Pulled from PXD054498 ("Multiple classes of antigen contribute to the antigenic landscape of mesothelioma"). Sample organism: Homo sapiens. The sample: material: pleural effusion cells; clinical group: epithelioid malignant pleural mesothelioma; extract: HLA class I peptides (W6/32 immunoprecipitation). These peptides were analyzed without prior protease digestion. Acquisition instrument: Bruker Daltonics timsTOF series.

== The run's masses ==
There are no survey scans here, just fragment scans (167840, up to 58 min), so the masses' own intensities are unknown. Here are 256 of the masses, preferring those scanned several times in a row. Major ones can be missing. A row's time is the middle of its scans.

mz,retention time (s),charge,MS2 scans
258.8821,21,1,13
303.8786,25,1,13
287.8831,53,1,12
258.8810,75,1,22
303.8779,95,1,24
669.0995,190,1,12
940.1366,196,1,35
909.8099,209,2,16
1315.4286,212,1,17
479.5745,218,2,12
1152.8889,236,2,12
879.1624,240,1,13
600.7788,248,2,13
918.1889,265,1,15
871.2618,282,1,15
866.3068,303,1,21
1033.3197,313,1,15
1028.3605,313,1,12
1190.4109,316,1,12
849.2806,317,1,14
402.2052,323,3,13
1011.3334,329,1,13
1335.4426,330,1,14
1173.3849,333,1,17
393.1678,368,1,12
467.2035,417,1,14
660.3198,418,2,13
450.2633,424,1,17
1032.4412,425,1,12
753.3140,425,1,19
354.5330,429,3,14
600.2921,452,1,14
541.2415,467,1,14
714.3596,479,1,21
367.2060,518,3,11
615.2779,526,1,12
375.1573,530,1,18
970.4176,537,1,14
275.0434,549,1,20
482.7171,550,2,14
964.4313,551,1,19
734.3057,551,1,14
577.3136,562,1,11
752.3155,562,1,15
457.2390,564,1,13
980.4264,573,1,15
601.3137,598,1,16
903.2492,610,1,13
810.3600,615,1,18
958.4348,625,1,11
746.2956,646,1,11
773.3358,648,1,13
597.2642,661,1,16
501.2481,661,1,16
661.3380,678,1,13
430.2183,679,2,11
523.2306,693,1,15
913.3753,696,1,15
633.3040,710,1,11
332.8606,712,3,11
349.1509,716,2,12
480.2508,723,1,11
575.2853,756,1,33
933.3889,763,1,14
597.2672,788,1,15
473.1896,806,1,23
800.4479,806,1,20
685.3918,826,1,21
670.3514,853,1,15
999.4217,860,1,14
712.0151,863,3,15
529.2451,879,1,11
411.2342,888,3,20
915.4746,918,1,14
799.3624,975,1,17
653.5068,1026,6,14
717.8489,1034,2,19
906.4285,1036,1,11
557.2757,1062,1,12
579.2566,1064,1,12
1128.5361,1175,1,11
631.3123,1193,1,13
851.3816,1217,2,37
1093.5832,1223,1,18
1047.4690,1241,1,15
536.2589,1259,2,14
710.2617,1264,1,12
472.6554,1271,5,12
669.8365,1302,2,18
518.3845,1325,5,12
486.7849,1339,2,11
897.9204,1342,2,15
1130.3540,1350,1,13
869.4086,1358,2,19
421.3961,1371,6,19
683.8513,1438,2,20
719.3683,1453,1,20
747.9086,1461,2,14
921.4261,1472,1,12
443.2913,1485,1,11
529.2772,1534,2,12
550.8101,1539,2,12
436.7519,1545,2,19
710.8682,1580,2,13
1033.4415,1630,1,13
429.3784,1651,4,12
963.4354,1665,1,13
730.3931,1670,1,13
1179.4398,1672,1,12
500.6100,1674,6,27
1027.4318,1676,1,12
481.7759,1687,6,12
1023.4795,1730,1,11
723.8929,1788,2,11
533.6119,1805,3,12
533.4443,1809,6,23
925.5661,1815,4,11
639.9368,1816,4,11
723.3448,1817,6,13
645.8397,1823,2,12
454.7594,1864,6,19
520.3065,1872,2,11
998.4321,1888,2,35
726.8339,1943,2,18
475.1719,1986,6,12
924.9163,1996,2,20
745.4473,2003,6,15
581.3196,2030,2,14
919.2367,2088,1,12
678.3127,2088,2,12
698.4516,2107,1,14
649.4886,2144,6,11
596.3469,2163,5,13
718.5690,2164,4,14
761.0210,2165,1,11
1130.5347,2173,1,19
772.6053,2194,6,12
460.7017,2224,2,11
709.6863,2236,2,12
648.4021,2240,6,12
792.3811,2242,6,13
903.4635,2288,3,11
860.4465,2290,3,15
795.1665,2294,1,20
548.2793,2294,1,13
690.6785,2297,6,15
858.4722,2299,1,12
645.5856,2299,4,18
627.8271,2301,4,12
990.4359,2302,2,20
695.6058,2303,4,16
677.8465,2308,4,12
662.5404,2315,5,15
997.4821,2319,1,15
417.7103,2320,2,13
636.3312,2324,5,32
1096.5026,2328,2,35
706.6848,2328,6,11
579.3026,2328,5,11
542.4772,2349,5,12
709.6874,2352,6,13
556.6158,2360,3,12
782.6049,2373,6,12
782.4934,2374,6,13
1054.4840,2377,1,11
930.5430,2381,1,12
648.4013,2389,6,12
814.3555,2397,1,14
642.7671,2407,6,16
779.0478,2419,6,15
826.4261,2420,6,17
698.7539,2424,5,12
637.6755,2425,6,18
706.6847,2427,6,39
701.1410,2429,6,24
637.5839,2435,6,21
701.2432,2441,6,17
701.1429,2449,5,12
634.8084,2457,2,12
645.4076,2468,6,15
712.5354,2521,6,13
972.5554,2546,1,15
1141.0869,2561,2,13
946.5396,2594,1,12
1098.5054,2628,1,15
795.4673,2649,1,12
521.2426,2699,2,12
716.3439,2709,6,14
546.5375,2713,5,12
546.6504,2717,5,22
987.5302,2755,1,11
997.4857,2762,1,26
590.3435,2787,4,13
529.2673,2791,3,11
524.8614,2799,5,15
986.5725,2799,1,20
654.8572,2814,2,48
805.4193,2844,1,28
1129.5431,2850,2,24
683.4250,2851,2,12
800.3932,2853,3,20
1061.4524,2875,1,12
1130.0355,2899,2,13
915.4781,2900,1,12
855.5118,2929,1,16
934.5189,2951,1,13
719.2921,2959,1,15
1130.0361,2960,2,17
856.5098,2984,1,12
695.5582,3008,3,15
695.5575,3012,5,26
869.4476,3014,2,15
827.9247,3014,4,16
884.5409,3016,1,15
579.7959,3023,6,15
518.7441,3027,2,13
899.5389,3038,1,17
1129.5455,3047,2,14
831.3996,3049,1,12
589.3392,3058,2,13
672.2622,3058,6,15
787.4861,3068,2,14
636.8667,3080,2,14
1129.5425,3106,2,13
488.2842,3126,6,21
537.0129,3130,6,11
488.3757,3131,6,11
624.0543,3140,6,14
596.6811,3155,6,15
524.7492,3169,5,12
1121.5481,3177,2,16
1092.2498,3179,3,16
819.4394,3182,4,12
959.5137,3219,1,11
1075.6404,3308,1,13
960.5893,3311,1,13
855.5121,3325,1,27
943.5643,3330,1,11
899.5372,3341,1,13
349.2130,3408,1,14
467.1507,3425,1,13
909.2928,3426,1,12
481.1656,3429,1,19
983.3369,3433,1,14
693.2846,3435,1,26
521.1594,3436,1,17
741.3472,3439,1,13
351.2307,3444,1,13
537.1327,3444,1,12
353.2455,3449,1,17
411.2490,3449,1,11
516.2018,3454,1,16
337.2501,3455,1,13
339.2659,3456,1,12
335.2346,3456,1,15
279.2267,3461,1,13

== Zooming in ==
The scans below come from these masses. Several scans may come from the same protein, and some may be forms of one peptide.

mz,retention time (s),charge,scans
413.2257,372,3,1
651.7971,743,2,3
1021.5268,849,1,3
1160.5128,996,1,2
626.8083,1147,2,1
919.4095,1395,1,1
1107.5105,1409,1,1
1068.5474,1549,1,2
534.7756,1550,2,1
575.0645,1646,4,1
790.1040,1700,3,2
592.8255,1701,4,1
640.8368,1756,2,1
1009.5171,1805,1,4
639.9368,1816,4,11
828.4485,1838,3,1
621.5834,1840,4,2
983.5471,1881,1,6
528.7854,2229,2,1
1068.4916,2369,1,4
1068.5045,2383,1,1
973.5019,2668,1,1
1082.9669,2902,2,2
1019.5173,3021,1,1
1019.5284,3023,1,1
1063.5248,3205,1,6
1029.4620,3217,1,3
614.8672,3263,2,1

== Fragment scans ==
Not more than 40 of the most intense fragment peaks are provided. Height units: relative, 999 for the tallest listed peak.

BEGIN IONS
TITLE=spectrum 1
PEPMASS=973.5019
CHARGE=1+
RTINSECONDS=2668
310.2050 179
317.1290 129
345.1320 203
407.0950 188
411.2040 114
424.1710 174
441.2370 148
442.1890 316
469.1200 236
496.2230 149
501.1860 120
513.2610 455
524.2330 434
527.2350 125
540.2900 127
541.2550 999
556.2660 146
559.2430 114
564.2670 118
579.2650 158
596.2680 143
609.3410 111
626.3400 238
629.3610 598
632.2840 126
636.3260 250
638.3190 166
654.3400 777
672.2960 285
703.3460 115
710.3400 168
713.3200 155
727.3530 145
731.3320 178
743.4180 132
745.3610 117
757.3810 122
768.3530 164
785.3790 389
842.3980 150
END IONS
Best candidate: TENPVIMGL, near certain, 99%
Annotated peaks: 310.2050 int(PVI); 345.1320 b3; 442.1890 b4; 513.2610 a5; 524.2330 b5-NH3; 541.2550 b5; 626.3400 a6; 629.3610 y6; 636.3260 b6-H2O; 654.3400 b6; 757.3810 a7; 768.3530 b7-NH3; 785.3790 b7; 842.3980 b8

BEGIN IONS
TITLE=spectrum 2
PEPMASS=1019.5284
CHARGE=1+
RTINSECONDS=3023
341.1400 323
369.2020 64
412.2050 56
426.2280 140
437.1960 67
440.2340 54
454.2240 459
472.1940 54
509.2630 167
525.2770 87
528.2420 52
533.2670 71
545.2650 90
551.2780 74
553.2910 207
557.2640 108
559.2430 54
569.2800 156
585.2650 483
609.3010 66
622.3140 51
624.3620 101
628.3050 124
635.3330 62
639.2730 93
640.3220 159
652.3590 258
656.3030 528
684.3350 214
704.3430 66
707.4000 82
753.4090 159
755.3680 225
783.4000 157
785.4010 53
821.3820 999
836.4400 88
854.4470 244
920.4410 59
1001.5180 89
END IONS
Best candidate: VVPDQLMAF, very likely, 90%
Annotated peaks: 341.1400 int(PDQ); 454.2240 int(PDQL); 585.2650 int(PDQLM); 609.3010 y5; 624.3620 a6; 635.3330 b6-NH3; 652.3590 b6; 656.3030 int(PDQLMA); 783.4000 b7; 821.3820 y7; 836.4400 b8-H2O; 854.4470 b8; 920.4410 y8; 1001.5180 precursor-H2O

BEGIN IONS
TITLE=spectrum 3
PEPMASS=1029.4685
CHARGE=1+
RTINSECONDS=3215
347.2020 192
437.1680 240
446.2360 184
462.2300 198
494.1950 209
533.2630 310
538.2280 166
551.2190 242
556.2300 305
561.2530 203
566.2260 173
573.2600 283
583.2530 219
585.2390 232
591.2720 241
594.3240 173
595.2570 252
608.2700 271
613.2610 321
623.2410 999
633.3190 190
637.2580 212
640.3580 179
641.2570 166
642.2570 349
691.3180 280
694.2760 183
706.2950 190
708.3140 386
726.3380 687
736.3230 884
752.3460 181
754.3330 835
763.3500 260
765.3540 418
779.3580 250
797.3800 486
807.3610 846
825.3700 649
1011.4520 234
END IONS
Best candidate: TYDGFGLAW, near certain, 99%
Annotated peaks: 437.1680 b4; 446.2360 y4; 566.2260 b5-H2O; 613.2610 a6; 623.2410 b6-H2O; 641.2570 b6; 726.3380 a7; 736.3230 b7-H2O; 754.3330 b7; 765.3540 y7; 797.3800 a8; 807.3610 b8-H2O; 825.3700 b8; 1011.4520 precursor-H2O

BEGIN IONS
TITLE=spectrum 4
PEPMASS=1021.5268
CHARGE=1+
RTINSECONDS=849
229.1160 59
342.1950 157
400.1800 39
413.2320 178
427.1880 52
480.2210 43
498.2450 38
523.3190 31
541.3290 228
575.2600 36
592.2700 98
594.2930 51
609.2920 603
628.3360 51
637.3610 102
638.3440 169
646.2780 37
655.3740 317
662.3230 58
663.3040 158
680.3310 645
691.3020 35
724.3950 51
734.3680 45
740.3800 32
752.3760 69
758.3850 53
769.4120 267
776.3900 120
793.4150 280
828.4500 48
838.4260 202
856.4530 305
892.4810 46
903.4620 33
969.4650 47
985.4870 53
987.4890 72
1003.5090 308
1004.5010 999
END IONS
Best candidate: EVIAKNNSF, near certain, 99%
Annotated peaks: 229.1160 b2; 342.1950 b3; 413.2320 b4; 523.3190 b5-H2O; 541.3290 b5; 592.2700 y5-NH3; 609.2920 y5; 637.3610 b6-H2O; 638.3440 b6-NH3; 655.3740 b6; 662.3230 y6-H2O; 663.3040 y6-NH3; 680.3310 y6; 752.3760 b7-NH3; 769.4120 b7; 776.3900 y7-NH3; 793.4150 y7; 828.4500 a8; 838.4260 b8-H2O; 856.4530 b8; 892.4810 y8; 1003.5090 precursor-H2O; 1004.5010 precursor-NH3

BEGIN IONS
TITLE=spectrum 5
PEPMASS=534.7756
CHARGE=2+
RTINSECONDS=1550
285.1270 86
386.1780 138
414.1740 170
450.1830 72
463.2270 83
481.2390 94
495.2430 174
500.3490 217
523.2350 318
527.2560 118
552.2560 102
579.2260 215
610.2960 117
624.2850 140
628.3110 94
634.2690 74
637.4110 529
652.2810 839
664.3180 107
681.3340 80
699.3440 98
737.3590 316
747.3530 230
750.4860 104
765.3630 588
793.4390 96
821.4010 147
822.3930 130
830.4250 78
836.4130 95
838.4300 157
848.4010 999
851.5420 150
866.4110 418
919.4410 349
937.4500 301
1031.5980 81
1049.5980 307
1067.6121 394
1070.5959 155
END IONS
Best candidate: THFHELTAL, near certain, 99%
Annotated peaks: 386.1780 b3; 414.1740 int(FHE); 481.2390 int(HELT); 495.2430 a4; 523.2350 b4; 527.2560 int(FHEL); 624.2850 a5; 634.2690 b5-H2O; 652.2810 b5; 737.3590 a6; 747.3530 b6-H2O; 765.3630 b6; 830.4250 y7; 848.4010 b7-H2O; 866.4110 b7; 919.4410 b8-H2O; 937.4500 b8

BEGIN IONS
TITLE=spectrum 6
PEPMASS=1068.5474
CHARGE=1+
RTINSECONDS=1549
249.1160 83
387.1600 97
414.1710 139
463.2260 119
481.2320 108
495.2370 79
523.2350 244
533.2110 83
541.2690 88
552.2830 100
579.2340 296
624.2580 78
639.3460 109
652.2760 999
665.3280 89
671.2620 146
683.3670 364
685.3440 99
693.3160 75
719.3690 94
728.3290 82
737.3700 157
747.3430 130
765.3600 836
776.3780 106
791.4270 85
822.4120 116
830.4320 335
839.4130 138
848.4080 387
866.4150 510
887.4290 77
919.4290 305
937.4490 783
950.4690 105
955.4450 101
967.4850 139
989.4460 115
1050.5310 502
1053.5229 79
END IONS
The same neutral mass as scan 5, at another charge and at about the same time. Shared peaks include that scan's b4, b5, b6, b7, b8 and y7.
Best candidate: THFHELTAL, near certain, 99%
Annotated peaks: 414.1710 int(FHE); 481.2320 int(HELT); 495.2370 a4; 523.2350 b4; 652.2760 b5; 683.3670 y6; 737.3700 a6; 747.3430 b6-H2O; 765.3600 b6; 830.4320 y7; 848.4080 b7-H2O; 866.4150 b7; 919.4290 b8-H2O; 937.4490 b8; 967.4850 y8; 1050.5310 precursor-H2O

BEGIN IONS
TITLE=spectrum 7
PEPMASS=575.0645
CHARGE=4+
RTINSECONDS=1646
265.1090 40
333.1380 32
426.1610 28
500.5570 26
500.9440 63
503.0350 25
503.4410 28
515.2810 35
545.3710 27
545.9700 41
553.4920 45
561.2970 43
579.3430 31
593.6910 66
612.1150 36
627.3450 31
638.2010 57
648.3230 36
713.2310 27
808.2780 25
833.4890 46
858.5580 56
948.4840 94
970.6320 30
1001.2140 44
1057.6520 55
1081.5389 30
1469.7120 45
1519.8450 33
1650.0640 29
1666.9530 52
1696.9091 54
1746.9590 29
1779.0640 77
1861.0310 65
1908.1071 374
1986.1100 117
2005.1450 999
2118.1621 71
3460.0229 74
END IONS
Best candidate: YEPEISRLHDSLAIERKIK, very likely, 90%
Annotated peaks: 265.1090 a2; 593.6910 y15^3; 833.4890 y14^2; 970.6320 y8; 1057.6520 y9; 1779.0640 y15; 1908.1071 y16; 2005.1450 y17

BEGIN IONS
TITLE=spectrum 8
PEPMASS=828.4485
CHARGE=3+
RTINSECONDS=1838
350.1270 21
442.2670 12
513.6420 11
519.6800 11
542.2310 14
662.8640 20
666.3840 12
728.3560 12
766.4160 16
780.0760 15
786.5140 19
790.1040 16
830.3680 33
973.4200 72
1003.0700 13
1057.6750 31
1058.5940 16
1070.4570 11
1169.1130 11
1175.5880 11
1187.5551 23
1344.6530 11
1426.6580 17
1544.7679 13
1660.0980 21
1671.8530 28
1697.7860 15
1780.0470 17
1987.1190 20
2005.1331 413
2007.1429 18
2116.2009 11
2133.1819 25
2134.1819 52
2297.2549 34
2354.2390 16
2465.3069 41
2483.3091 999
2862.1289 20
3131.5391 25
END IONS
Best candidate: DAYEPEISRLHDSLAIERKIK, very likely, 90%
Annotated peaks: 350.1270 b3; 766.4160 y19^3; 786.5140 y6; 790.1040 y20^3; 1003.0700 y17^2; 1057.6750 y9; 1058.5940 y18-H2O^2; 1169.1130 b20^2; 1426.6580 b12; 1697.7860 b15; 1987.1190 y17-H2O; 2005.1331 y17; 2116.2009 y18-H2O; 2134.1819 y18; 2297.2549 y19; 2483.3091 precursor

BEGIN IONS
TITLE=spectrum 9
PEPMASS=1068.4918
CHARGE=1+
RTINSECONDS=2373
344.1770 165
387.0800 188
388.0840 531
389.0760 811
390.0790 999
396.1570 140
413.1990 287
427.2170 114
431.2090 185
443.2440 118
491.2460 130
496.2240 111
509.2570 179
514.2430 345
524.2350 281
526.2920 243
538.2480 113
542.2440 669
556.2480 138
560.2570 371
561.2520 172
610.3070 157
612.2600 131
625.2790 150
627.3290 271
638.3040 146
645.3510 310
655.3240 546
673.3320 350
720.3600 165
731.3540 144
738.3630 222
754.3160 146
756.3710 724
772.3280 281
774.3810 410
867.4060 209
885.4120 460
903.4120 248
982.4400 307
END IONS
Best candidate: ETVTELTEF, very likely, 90%
Annotated peaks: 344.1770 int(TEL); 413.1990 b4-H2O; 431.2090 b4; 443.2440 int(VTEL); 491.2460 y4-H2O; 509.2570 y4; 542.2440 b5-H2O; 560.2570 b5; 561.2520 b5+i; 638.3040 y5; 655.3240 b6-H2O; 673.3320 b6; 756.3710 b7-H2O; 774.3810 b7; 885.4120 b8-H2O; 903.4120 b8

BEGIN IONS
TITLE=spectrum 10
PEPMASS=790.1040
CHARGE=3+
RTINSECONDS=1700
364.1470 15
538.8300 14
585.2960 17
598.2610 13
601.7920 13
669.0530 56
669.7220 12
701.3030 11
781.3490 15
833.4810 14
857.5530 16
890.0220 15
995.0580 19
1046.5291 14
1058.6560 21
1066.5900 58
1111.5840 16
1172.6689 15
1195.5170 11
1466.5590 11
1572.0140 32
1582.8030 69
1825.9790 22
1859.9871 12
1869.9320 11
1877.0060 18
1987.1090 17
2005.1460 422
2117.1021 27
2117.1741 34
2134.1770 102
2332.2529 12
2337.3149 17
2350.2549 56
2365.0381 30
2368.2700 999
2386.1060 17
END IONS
Relative to scan 8, the neutral mass is about 115.03 Da lighter. Shared peaks include that scan's y17 and y18. Shifted by that mass, divided by the ion's charge: that scan's b20^2 to 1111.5840 (b19^2 here).
Best candidate: AYEPEISRLHDSLAIERKIK, very likely, 90%
Annotated peaks: 364.1470 b3; 669.0530 y17^3; 833.4810 y14^2; 857.5530 y7; 890.0220 y15^2; 1046.5291 b18-NH3^2; 1111.5840 b19^2; 1172.6689 y10; 1582.8030 b14; 1987.1090 y17-H2O; 2005.1460 y17; 2117.1741 y18-NH3; 2134.1770 y18; 2368.2700 precursor

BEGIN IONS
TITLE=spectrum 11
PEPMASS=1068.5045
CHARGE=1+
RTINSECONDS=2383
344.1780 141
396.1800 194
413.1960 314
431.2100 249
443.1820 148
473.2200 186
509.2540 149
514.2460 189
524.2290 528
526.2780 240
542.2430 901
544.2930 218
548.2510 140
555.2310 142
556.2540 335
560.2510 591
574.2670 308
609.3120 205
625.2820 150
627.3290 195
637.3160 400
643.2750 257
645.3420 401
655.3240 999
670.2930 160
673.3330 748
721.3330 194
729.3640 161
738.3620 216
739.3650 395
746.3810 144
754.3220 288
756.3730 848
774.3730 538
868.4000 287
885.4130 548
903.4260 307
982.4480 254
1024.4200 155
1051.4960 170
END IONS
Same precursor as scan 9 and at about the same time. Shared peaks include that scan's b4, b5, b6, b7, b8 and y4.
Best candidate: ETVTELTEF, near certain, 99%
Annotated peaks: 344.1780 int(TEL); 396.1800 y3; 413.1960 b4-H2O; 431.2100 b4; 473.2200 int(ELTE); 509.2540 y4; 542.2430 b5-H2O; 560.2510 b5; 645.3420 a6; 655.3240 b6-H2O; 673.3330 b6; 721.3330 y6-H2O; 746.3810 a7; 756.3730 b7-H2O; 774.3730 b7; 885.4130 b8-H2O; 903.4260 b8; 1051.4960 precursor-NH3

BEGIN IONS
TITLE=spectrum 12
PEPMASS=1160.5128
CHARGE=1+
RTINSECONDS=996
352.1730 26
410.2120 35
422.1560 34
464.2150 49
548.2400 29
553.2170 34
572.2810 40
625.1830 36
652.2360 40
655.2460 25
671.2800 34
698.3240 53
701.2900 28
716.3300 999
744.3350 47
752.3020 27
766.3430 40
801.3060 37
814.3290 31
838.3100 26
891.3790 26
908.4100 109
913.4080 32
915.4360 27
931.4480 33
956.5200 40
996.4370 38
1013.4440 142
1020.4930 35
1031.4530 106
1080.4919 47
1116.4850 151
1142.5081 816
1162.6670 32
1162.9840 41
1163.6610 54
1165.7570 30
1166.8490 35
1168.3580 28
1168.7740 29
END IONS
Best candidate: ETVDSGYRSF, near certain, 99%
Annotated peaks: 464.2150 int(SGYR); 572.2810 y4; 698.3240 y6-H2O; 716.3300 y6; 752.3020 b7; 814.3290 y7-NH3; 891.3790 b8-NH3; 908.4100 b8; 913.4080 y8-NH3; 1013.4440 y9-H2O; 1031.4530 y9; 1142.5081 precursor-H2O

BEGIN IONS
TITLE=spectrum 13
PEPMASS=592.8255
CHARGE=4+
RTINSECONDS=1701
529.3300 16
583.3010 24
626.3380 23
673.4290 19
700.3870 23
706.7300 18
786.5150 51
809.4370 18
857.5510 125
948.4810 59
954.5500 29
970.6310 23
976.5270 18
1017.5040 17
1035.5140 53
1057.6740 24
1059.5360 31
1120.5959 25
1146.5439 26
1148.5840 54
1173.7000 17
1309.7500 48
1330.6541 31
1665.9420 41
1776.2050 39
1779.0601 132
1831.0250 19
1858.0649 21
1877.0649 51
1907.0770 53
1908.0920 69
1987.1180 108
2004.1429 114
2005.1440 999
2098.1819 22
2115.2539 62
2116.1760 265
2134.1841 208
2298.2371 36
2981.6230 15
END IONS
The same neutral mass as scan 10, at another charge and at about the same time. Shared peaks include scan 10's y7, y17 and y18.
Best candidate: AYEPEISRLHDSLAIERKIK, near certain, 99%
Annotated peaks: 529.3300 y9^2; 673.4290 y5; 786.5150 y6; 857.5510 y7; 954.5500 y16^2; 970.6310 y8; 1057.6740 y9; 1059.5360 b9; 1309.7500 y11; 1665.9420 y14; 1779.0601 y15; 1908.0920 y16; 1987.1180 y17-H2O; 2005.1440 y17; 2116.1760 y18-H2O; 2134.1841 y18

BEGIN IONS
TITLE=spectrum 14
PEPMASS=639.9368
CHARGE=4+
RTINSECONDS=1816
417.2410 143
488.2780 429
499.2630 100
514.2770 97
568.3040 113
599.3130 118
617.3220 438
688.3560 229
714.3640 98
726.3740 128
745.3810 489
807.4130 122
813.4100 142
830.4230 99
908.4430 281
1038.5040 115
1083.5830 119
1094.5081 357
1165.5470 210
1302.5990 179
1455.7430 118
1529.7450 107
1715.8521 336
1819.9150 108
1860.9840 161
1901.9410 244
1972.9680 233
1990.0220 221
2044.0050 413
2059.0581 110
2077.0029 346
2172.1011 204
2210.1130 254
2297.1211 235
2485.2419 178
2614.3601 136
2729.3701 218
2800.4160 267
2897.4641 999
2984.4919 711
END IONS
Best candidate: no confident match

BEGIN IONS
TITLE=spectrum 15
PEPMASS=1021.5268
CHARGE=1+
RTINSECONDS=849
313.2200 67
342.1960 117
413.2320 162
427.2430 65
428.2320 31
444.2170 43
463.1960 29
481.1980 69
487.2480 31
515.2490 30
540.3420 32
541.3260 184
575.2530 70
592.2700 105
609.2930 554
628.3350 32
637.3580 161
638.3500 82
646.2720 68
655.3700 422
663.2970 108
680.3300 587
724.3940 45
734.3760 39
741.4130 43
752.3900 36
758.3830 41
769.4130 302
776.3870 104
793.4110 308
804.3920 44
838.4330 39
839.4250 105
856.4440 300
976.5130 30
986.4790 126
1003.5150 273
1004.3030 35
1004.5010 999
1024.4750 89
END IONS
The same precursor as scan 4 and at about the same time. Recurring here: that scan's b4, b5, b6, b7, b8, y5, y6 and y7.
Best candidate: EVIAKNNSF, near certain, 99%
Annotated peaks: 313.2200 int(IAK); 342.1960 b3; 413.2320 b4; 444.2170 int(KNNS); 481.1980 y4; 541.3260 b5; 592.2700 y5-NH3; 609.2930 y5; 637.3580 b6-H2O; 638.3500 b6-NH3; 655.3700 b6; 663.2970 y6-NH3; 680.3300 y6; 741.4130 a7; 752.3900 b7-NH3; 769.4130 b7; 776.3870 y7-NH3; 793.4110 y7; 838.4330 b8-H2O; 839.4250 b8-NH3; 856.4440 b8; 1003.5150 precursor-H2O; 1004.5010 precursor-NH3

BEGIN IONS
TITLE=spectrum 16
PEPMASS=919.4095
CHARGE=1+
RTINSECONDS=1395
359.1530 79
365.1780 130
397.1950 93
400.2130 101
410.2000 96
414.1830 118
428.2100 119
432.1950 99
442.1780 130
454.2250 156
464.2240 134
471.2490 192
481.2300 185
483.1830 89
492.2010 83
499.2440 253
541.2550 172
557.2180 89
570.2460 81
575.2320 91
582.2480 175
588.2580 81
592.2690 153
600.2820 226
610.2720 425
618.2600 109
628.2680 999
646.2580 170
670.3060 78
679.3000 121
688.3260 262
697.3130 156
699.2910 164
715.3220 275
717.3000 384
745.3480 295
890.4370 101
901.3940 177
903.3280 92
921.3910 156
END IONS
Best candidate: SSGPVAESW, near certain, 99%
Annotated peaks: 400.2130 a5; 410.2000 b5-H2O; 428.2100 b5; 471.2490 a6; 481.2300 b6-H2O; 492.2010 y4; 499.2440 b6; 610.2720 b7-H2O; 670.3060 y6-H2O; 688.3260 y6; 697.3130 b8-H2O; 715.3220 b8; 745.3480 y7; 901.3940 precursor-H2O

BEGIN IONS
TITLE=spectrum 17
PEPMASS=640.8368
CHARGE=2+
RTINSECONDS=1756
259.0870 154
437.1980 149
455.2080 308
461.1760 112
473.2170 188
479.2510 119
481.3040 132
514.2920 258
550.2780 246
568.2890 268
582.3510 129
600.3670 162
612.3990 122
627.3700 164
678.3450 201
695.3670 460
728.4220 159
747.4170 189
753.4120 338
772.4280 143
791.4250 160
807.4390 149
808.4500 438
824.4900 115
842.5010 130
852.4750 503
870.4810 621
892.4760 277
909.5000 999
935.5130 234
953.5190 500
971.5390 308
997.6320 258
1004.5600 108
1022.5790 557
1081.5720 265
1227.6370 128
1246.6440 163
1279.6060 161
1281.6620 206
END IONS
Best candidate: EELTLKGVTQY, near certain, 99%
Annotated peaks: 259.0870 b2; 455.2080 b4-H2O; 473.2170 b4; 568.2890 b5-H2O; 678.3450 y6-NH3; 695.3670 y6; 753.4120 b7-H2O; 791.4250 y7-NH3; 808.4500 y7; 842.5010 a8; 852.4750 b8-H2O; 870.4810 b8; 892.4760 y8-NH3; 909.5000 y8; 953.5190 b9-H2O; 971.5390 b9; 1004.5600 y9-H2O; 1022.5790 y9; 1081.5720 b10-H2O

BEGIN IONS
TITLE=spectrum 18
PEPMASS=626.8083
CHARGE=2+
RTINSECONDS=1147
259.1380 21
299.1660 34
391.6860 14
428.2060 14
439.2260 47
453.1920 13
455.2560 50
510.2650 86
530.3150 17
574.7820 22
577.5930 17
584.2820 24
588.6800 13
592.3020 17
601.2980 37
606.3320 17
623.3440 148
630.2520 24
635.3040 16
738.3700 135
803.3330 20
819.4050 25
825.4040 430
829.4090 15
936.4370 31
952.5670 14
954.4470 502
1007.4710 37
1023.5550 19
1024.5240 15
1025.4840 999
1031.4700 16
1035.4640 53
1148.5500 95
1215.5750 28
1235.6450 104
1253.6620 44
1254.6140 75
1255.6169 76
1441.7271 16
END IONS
Best candidate: NLAESDLAYTR, near certain, 99%
Annotated peaks: 259.1380 y2-NH3; 299.1660 b3; 428.2060 b4; 439.2260 y3; 510.2650 y4; 606.3320 y5-NH3; 623.3440 y5; 630.2520 b6; 738.3700 y6; 825.4040 y7; 936.4370 y8-H2O; 954.4470 y8; 1007.4710 y9-H2O; 1025.4840 y9

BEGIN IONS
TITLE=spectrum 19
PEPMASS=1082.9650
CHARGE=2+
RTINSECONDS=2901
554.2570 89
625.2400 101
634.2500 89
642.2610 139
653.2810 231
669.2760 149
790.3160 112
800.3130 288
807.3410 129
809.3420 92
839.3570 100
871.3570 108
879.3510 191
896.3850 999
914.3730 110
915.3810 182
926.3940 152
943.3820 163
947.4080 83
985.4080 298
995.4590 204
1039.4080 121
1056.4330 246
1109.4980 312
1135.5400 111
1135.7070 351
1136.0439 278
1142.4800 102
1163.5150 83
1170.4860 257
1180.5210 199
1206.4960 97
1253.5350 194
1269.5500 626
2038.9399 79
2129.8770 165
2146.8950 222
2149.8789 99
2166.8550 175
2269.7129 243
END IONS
Best candidate: INYYDMNAANVGWNNSTFA, near certain, 99%
Annotated peaks: 554.2570 b4; 653.2810 y6; 669.2760 b5; 800.3130 b6; 839.3570 y7; 879.3510 y8-NH3; 896.3850 y8; 914.3730 b7; 985.4080 b8; 995.4590 y9; 1039.4080 b9-NH3; 1056.4330 b9; 1109.4980 y10; 1142.4800 a10; 1163.5150 y11-NH3; 1170.4860 b10; 1180.5210 y11; 1269.5500 b11

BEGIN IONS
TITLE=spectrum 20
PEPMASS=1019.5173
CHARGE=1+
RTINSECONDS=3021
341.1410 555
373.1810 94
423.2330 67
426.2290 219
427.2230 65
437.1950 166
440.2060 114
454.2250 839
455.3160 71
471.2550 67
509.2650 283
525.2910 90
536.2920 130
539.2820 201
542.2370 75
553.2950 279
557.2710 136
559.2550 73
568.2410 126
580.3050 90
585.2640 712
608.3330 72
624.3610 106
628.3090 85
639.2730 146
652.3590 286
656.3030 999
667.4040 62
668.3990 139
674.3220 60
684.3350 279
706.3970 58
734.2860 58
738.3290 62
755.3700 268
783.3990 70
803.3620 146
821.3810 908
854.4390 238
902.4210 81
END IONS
Same precursor as scan 2 and at about the same time. The peaks in common include that scan's b6, b7, b8 and y7.
Best candidate: VVPDQLMAF, near certain, 99%
Annotated peaks: 341.1410 int(PDQ); 440.2060 int(VPDQ); 454.2250 int(PDQL); 539.2820 b5; 585.2640 int(PDQLM); 624.3610 a6; 652.3590 b6; 656.3030 int(PDQLMA); 783.3990 b7; 803.3620 y7-H2O; 821.3810 y7; 854.4390 b8; 902.4210 y8-H2O

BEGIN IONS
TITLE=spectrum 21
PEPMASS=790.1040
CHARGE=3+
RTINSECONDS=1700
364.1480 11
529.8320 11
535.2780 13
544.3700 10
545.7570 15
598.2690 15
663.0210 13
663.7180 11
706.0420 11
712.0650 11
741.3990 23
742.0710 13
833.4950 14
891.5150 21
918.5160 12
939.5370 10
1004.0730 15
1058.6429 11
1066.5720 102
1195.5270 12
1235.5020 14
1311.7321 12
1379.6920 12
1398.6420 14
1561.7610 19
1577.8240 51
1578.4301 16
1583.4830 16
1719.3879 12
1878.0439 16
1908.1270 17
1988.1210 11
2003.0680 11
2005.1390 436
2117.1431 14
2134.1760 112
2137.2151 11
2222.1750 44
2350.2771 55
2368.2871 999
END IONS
The same precursor as scan 10 and at about the same time. Recurring here: scan 10's b3, y14^2, y17 and y18.
Best candidate: AYEPEISRLHDSLAIERKIK, very likely, 90%
Annotated peaks: 364.1480 b3; 712.0650 y18^3; 833.4950 y14^2; 1398.6420 b12; 1988.1210 y17-NH3; 2005.1390 y17; 2117.1431 y18-NH3; 2134.1760 y18; 2222.1750 b19; 2368.2871 precursor

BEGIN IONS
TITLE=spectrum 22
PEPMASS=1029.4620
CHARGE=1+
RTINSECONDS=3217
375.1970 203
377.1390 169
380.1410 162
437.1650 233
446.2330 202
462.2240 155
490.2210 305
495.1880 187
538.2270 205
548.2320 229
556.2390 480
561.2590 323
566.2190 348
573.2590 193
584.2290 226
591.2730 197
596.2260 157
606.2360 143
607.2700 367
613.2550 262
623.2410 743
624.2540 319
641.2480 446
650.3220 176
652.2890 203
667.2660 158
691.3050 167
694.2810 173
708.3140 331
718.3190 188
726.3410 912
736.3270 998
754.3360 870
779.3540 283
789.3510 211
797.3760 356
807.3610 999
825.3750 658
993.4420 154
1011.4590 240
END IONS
Same precursor as scan 3 and at about the same time. Shared peaks include scan 3's b4, b6, b7, b8 and y4.
Best candidate: TYDGFGLAW, near certain, 99%
Annotated peaks: 375.1970 int(GFGL); 377.1390 int(DGFG); 380.1410 b3; 437.1650 b4; 446.2330 y4; 556.2390 a5; 566.2190 b5-H2O; 584.2290 b5; 613.2550 a6; 623.2410 b6-H2O; 624.2540 b6-H2O+i; 641.2480 b6; 650.3220 y6; 726.3410 a7; 736.3270 b7-H2O; 754.3360 b7; 797.3760 a8; 807.3610 b8-H2O; 825.3750 b8; 1011.4590 precursor-H2O

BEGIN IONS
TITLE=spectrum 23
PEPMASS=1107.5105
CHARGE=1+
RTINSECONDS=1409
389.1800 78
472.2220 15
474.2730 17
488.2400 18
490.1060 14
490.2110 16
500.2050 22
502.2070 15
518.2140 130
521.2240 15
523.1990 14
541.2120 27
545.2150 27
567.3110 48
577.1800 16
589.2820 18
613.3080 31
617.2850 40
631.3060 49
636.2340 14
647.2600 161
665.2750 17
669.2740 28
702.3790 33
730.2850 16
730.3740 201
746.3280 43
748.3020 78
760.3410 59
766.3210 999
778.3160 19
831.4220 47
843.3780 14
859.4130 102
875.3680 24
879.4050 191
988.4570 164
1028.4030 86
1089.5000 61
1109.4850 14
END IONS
Best candidate: VELPQYEET, near certain, 99%
Annotated peaks: 389.1800 int(PQY); 518.2140 int(PQYE); 523.1990 y4-H2O; 541.2120 y4; 567.3110 b5; 647.2600 int(PQYEE); 669.2740 y5; 702.3790 a6; 730.3740 b6; 766.3210 y6; 831.4220 a7; 859.4130 b7; 879.4050 y7; 988.4570 b8; 1089.5000 precursor-H2O

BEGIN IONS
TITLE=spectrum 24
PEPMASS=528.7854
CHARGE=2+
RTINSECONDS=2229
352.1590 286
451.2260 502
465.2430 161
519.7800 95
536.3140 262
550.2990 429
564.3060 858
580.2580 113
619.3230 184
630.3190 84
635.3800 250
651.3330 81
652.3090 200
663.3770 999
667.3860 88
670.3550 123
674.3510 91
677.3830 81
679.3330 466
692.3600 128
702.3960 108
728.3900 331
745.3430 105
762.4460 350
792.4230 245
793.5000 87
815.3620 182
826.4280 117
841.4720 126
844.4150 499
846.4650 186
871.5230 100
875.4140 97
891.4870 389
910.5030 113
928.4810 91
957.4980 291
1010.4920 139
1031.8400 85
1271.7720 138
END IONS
Best candidate: VLVDHVVEF, near certain, 99%
Annotated peaks: 352.1590 int(VDH); 451.2260 int(VDHV); 465.2430 int(LVDH); 519.7800 precursor-H2O^2; 536.3140 a5; 564.3060 b5; 630.3190 y5; 635.3800 a6; 663.3770 b6; 745.3430 y6; 762.4460 b7; 844.4150 y7; 891.4870 b8; 957.4980 y8

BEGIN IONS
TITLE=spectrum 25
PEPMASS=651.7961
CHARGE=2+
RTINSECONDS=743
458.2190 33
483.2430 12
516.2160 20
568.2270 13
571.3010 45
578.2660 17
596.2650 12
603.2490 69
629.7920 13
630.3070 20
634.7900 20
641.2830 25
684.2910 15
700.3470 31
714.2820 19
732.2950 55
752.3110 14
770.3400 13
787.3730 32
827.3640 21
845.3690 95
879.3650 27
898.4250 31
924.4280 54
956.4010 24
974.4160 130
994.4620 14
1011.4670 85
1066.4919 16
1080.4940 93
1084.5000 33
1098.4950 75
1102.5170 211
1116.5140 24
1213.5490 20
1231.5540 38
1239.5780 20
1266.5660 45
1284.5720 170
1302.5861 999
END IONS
Best candidate: AEKELESHSSW, near certain, 99%
Annotated peaks: 458.2190 b4; 516.2160 y4; 571.3010 b5; 603.2490 y5; 700.3470 b6; 714.2820 y6-H2O; 732.2950 y6; 770.3400 b7-NH3; 787.3730 b7; 827.3640 y7-H2O; 845.3690 y7; 924.4280 b8; 956.4010 y8-H2O; 974.4160 y8; 994.4620 b9-NH3; 1011.4670 b9; 1080.4940 b10-H2O; 1084.5000 y9-H2O; 1098.4950 b10; 1102.5170 y9; 1213.5490 y10-H2O; 1231.5540 y10; 1302.5861 precursor

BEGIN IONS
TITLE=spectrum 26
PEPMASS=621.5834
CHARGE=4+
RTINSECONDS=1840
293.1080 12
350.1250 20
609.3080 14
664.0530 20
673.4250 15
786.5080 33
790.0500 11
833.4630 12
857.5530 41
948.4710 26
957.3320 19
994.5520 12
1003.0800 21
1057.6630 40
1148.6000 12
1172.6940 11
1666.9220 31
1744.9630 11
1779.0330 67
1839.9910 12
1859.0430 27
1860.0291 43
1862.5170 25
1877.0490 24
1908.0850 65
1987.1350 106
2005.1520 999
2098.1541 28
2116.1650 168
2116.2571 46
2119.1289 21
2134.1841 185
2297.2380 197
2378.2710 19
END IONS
Same neutral mass as scan 8, at another charge and at about the same time. Recurring here: that scan's b3, y6, y9, y17, y17^2, y18 and y19.
Best candidate: DAYEPEISRLHDSLAIERKIK, near certain, 99%
Annotated peaks: 293.1080 int(YE); 350.1250 b3; 673.4250 y5; 786.5080 y6; 833.4630 y14^2; 857.5530 y7; 994.5520 y17-NH3^2; 1003.0800 y17^2; 1057.6630 y9; 1172.6940 y10; 1779.0330 y15; 1908.0850 y16; 1987.1350 y17-H2O; 2005.1520 y17; 2116.1650 y18-H2O; 2134.1841 y18; 2297.2380 y19

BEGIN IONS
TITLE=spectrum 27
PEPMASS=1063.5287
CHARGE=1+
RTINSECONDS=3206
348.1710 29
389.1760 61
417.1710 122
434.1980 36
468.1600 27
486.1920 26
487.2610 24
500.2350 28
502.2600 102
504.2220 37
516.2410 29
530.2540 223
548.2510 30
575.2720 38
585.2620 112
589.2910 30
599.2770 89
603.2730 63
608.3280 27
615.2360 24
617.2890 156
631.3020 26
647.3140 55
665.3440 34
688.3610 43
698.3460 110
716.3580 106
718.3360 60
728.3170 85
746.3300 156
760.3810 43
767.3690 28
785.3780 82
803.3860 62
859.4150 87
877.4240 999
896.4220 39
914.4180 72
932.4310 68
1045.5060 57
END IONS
Best candidate: SVPDGFLSEL, near certain, 98%
Annotated peaks: 348.1710 y3; 417.1710 int(PDGF); 530.2540 int(PDGFL); 575.2720 a6; 585.2620 b6-H2O; 603.2730 b6; 608.3280 y5; 617.2890 int(PDGFLS); 665.3440 y6; 688.3610 a7; 698.3460 b7-H2O; 716.3580 b7; 785.3780 b8-H2O; 803.3860 b8; 859.4150 y8-H2O; 877.4240 y8; 914.4180 b9-H2O; 932.4310 b9; 1045.5060 precursor-H2O

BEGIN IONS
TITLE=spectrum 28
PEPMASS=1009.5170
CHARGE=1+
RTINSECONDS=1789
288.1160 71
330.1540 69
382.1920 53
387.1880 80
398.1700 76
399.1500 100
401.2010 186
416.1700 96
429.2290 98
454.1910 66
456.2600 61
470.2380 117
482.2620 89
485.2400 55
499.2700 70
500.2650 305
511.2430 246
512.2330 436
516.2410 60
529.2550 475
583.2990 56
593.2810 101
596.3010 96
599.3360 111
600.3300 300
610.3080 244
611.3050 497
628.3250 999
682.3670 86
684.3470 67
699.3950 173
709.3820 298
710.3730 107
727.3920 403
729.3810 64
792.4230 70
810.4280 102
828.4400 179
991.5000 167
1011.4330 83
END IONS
Best candidate: QASELVVTY, near certain, 99%
Annotated peaks: 288.1160 int(ASE); 382.1920 y3; 398.1700 b4-H2O; 399.1500 b4-NH3; 401.2010 int(ASEL); 416.1700 b4; 429.2290 int(SELV); 511.2430 b5-H2O; 512.2330 b5-NH3; 529.2550 b5; 600.3300 a6; 610.3080 b6-H2O; 611.3050 b6-NH3; 628.3250 b6; 699.3950 a7; 709.3820 b7-H2O; 710.3730 b7-NH3; 727.3920 b7; 792.4230 y7-H2O; 810.4280 y7; 828.4400 b8; 991.5000 precursor-H2O

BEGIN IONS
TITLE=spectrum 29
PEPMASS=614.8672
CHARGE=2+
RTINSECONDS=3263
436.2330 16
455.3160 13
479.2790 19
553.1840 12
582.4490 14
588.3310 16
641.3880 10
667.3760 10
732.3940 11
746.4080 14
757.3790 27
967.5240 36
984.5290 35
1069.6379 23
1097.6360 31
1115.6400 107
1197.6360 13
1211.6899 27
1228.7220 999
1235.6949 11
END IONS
Best candidate: RRFQWPLLL, very likely, 90%
Annotated peaks: 436.2330 b6^2; 455.3160 y4; 588.3310 b4; 641.3880 y5; 757.3790 b5-NH3; 967.5240 b7-NH3; 984.5290 b7; 1069.6379 a8; 1097.6360 b8; 1228.7220 precursor

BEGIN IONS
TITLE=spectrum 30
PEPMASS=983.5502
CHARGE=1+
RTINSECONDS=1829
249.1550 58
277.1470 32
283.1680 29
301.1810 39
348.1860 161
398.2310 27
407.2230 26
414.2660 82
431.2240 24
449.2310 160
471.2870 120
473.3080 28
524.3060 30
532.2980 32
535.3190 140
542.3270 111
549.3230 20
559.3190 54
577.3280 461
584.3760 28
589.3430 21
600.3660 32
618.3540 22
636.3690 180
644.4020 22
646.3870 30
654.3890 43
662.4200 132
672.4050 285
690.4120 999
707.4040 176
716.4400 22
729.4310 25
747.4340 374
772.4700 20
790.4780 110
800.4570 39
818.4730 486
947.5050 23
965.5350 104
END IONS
Best candidate: YIATKIGAF, near certain, 99%
Annotated peaks: 249.1550 a2; 277.1470 b2; 301.1810 int(ATK); 348.1860 b3; 407.2230 y4; 414.2660 int(IATK); 431.2240 b4-H2O; 449.2310 b4; 535.3190 y5; 559.3190 b5-H2O; 577.3280 b5; 618.3540 y6-H2O; 636.3690 y6; 662.4200 a6; 672.4050 b6-H2O; 690.4120 b6; 707.4040 y7; 729.4310 b7-H2O; 747.4340 b7; 790.4780 a8; 800.4570 b8-H2O; 818.4730 b8; 965.5350 precursor-H2O

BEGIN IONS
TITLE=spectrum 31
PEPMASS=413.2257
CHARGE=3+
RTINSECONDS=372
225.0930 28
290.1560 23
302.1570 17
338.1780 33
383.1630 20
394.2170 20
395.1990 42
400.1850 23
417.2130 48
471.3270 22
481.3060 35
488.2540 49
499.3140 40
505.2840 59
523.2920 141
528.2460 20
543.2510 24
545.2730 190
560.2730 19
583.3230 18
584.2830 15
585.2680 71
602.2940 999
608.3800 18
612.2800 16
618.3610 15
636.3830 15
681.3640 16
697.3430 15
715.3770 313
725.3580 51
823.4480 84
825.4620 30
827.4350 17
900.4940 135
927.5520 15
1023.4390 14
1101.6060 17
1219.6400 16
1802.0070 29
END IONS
Best candidate: HSIGKIGGAQNR, near certain, 99%
Annotated peaks: 225.0930 b2; 338.1780 b3; 395.1990 b4; 400.1850 y3-NH3; 417.2130 y3; 488.2540 y4; 505.2840 b5-H2O; 523.2920 b5; 528.2460 y5-NH3; 545.2730 y5; 585.2680 y6-NH3; 602.2940 y6; 608.3800 a6; 618.3610 b6-H2O; 636.3830 b6; 715.3770 y7; 900.4940 y9

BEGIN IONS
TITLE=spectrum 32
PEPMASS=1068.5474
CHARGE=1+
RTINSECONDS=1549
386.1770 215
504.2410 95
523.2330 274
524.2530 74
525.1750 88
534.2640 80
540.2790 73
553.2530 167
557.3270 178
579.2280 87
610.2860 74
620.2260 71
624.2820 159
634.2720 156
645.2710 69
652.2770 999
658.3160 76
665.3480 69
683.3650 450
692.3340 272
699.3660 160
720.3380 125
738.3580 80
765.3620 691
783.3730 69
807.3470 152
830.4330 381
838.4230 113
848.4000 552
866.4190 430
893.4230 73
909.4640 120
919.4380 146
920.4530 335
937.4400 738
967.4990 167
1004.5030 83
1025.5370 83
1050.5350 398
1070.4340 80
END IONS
Same precursor as scan 6 and at about the same time. Recurring here: that scan's b4, b5, b6, b7, b8, y6, y7 and y8.
Best candidate: THFHELTAL, near certain, 99%
Annotated peaks: 386.1770 b3; 523.2330 b4; 624.2820 a5; 634.2720 b5-H2O; 652.2770 b5; 665.3480 y6-H2O; 683.3650 y6; 765.3620 b6; 830.4330 y7; 838.4230 a7; 848.4000 b7-H2O; 866.4190 b7; 919.4380 b8-H2O; 937.4400 b8; 967.4990 y8; 1050.5350 precursor-H2O

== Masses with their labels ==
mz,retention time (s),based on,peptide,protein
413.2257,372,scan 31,HSIGKIGGAQNR,MIF
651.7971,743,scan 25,AEKELESHSSW,STIM1
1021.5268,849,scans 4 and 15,EVIAKNNSF,MSH2
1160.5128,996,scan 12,ETVDSGYRSF,AXIN2
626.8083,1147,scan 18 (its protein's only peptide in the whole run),NLAESDLAYTR,SMS (rests on one peptide)
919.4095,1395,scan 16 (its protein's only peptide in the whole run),SSGPVAESW,SPOP (rests on one peptide)
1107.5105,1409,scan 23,VELPQYEET,STIM1
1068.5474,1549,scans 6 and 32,THFHELTAL,MSH2
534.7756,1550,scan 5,THFHELTAL,MSH2
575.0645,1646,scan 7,YEPEISRLHDSLAIERKIK,SPCS2
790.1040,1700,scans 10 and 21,AYEPEISRLHDSLAIERKIK,SPCS2
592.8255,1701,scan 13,AYEPEISRLHDSLAIERKIK,SPCS2
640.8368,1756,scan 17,EELTLKGVTQY,DDX6
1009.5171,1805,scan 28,QASELVVTY,AXIN2
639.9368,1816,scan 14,unknown,-
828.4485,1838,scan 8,DAYEPEISRLHDSLAIERKIK,SPCS2
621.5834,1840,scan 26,DAYEPEISRLHDSLAIERKIK,SPCS2
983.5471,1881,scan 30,YIATKIGAF,MSH2
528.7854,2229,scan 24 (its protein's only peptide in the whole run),VLVDHVVEF,NEIL2 (rests on one peptide)
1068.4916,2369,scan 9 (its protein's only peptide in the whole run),ETVTELTEF,PPARA (rests on one peptide)
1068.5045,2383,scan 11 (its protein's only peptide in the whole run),ETVTELTEF,PPARA (rests on one peptide)
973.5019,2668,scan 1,TENPVIMGL,DDX6
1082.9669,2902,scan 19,INYYDMNAANVGWNNSTFA,MIF
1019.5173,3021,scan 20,VVPDQLMAF,MIF
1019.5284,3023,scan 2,VVPDQLMAF,MIF
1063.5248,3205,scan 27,SVPDGFLSEL,MIF
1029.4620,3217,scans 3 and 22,TYDGFGLAW,MSH2
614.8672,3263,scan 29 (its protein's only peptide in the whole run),RRFQWPLLL,CADM4 (rests on one peptide)

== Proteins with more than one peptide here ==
- Scans 1 and 17: 2 peptides of Probable ATP-dependent RNA helicase DDX6 (DDX6, P26196). These scans cover residues 6-14 and 302-312 of its 483 residues.
- Scans 2, 19, 20, 27 and 31: 4 peptides of Macrophage migration inhibitory factor (MIF, P14174). These scans cover residues 14-23, 42-50, 63-74 and 97-115 of its 115 residues.
- Scans 3, 4, 5, 6, 15, 22, 30 and 32: 4 peptides of DNA mismatch repair protein Msh2 (MSH2, P43246). These scans cover residues 756-764, 769-777, 782-790 and 914-922 of its 934 residues.
- Scans 7, 8, 10, 13, 21 and 26: 3 peptides of Signal peptidase complex subunit 2 (SPCS2, Q15005). These scans cover residues 206-226 of its 226 residues.
- Scans 12 and 28: 2 peptides of Axin-2 (AXIN2, Q9Y2T1). These scans cover residues 265-274 and 760-768 of its 843 residues.
- Scans 23 and 25: 2 peptides of Stromal interaction molecule 1 (STIM1, Q13586). These scans cover residues 145-153 and 331-341 of its 685 residues.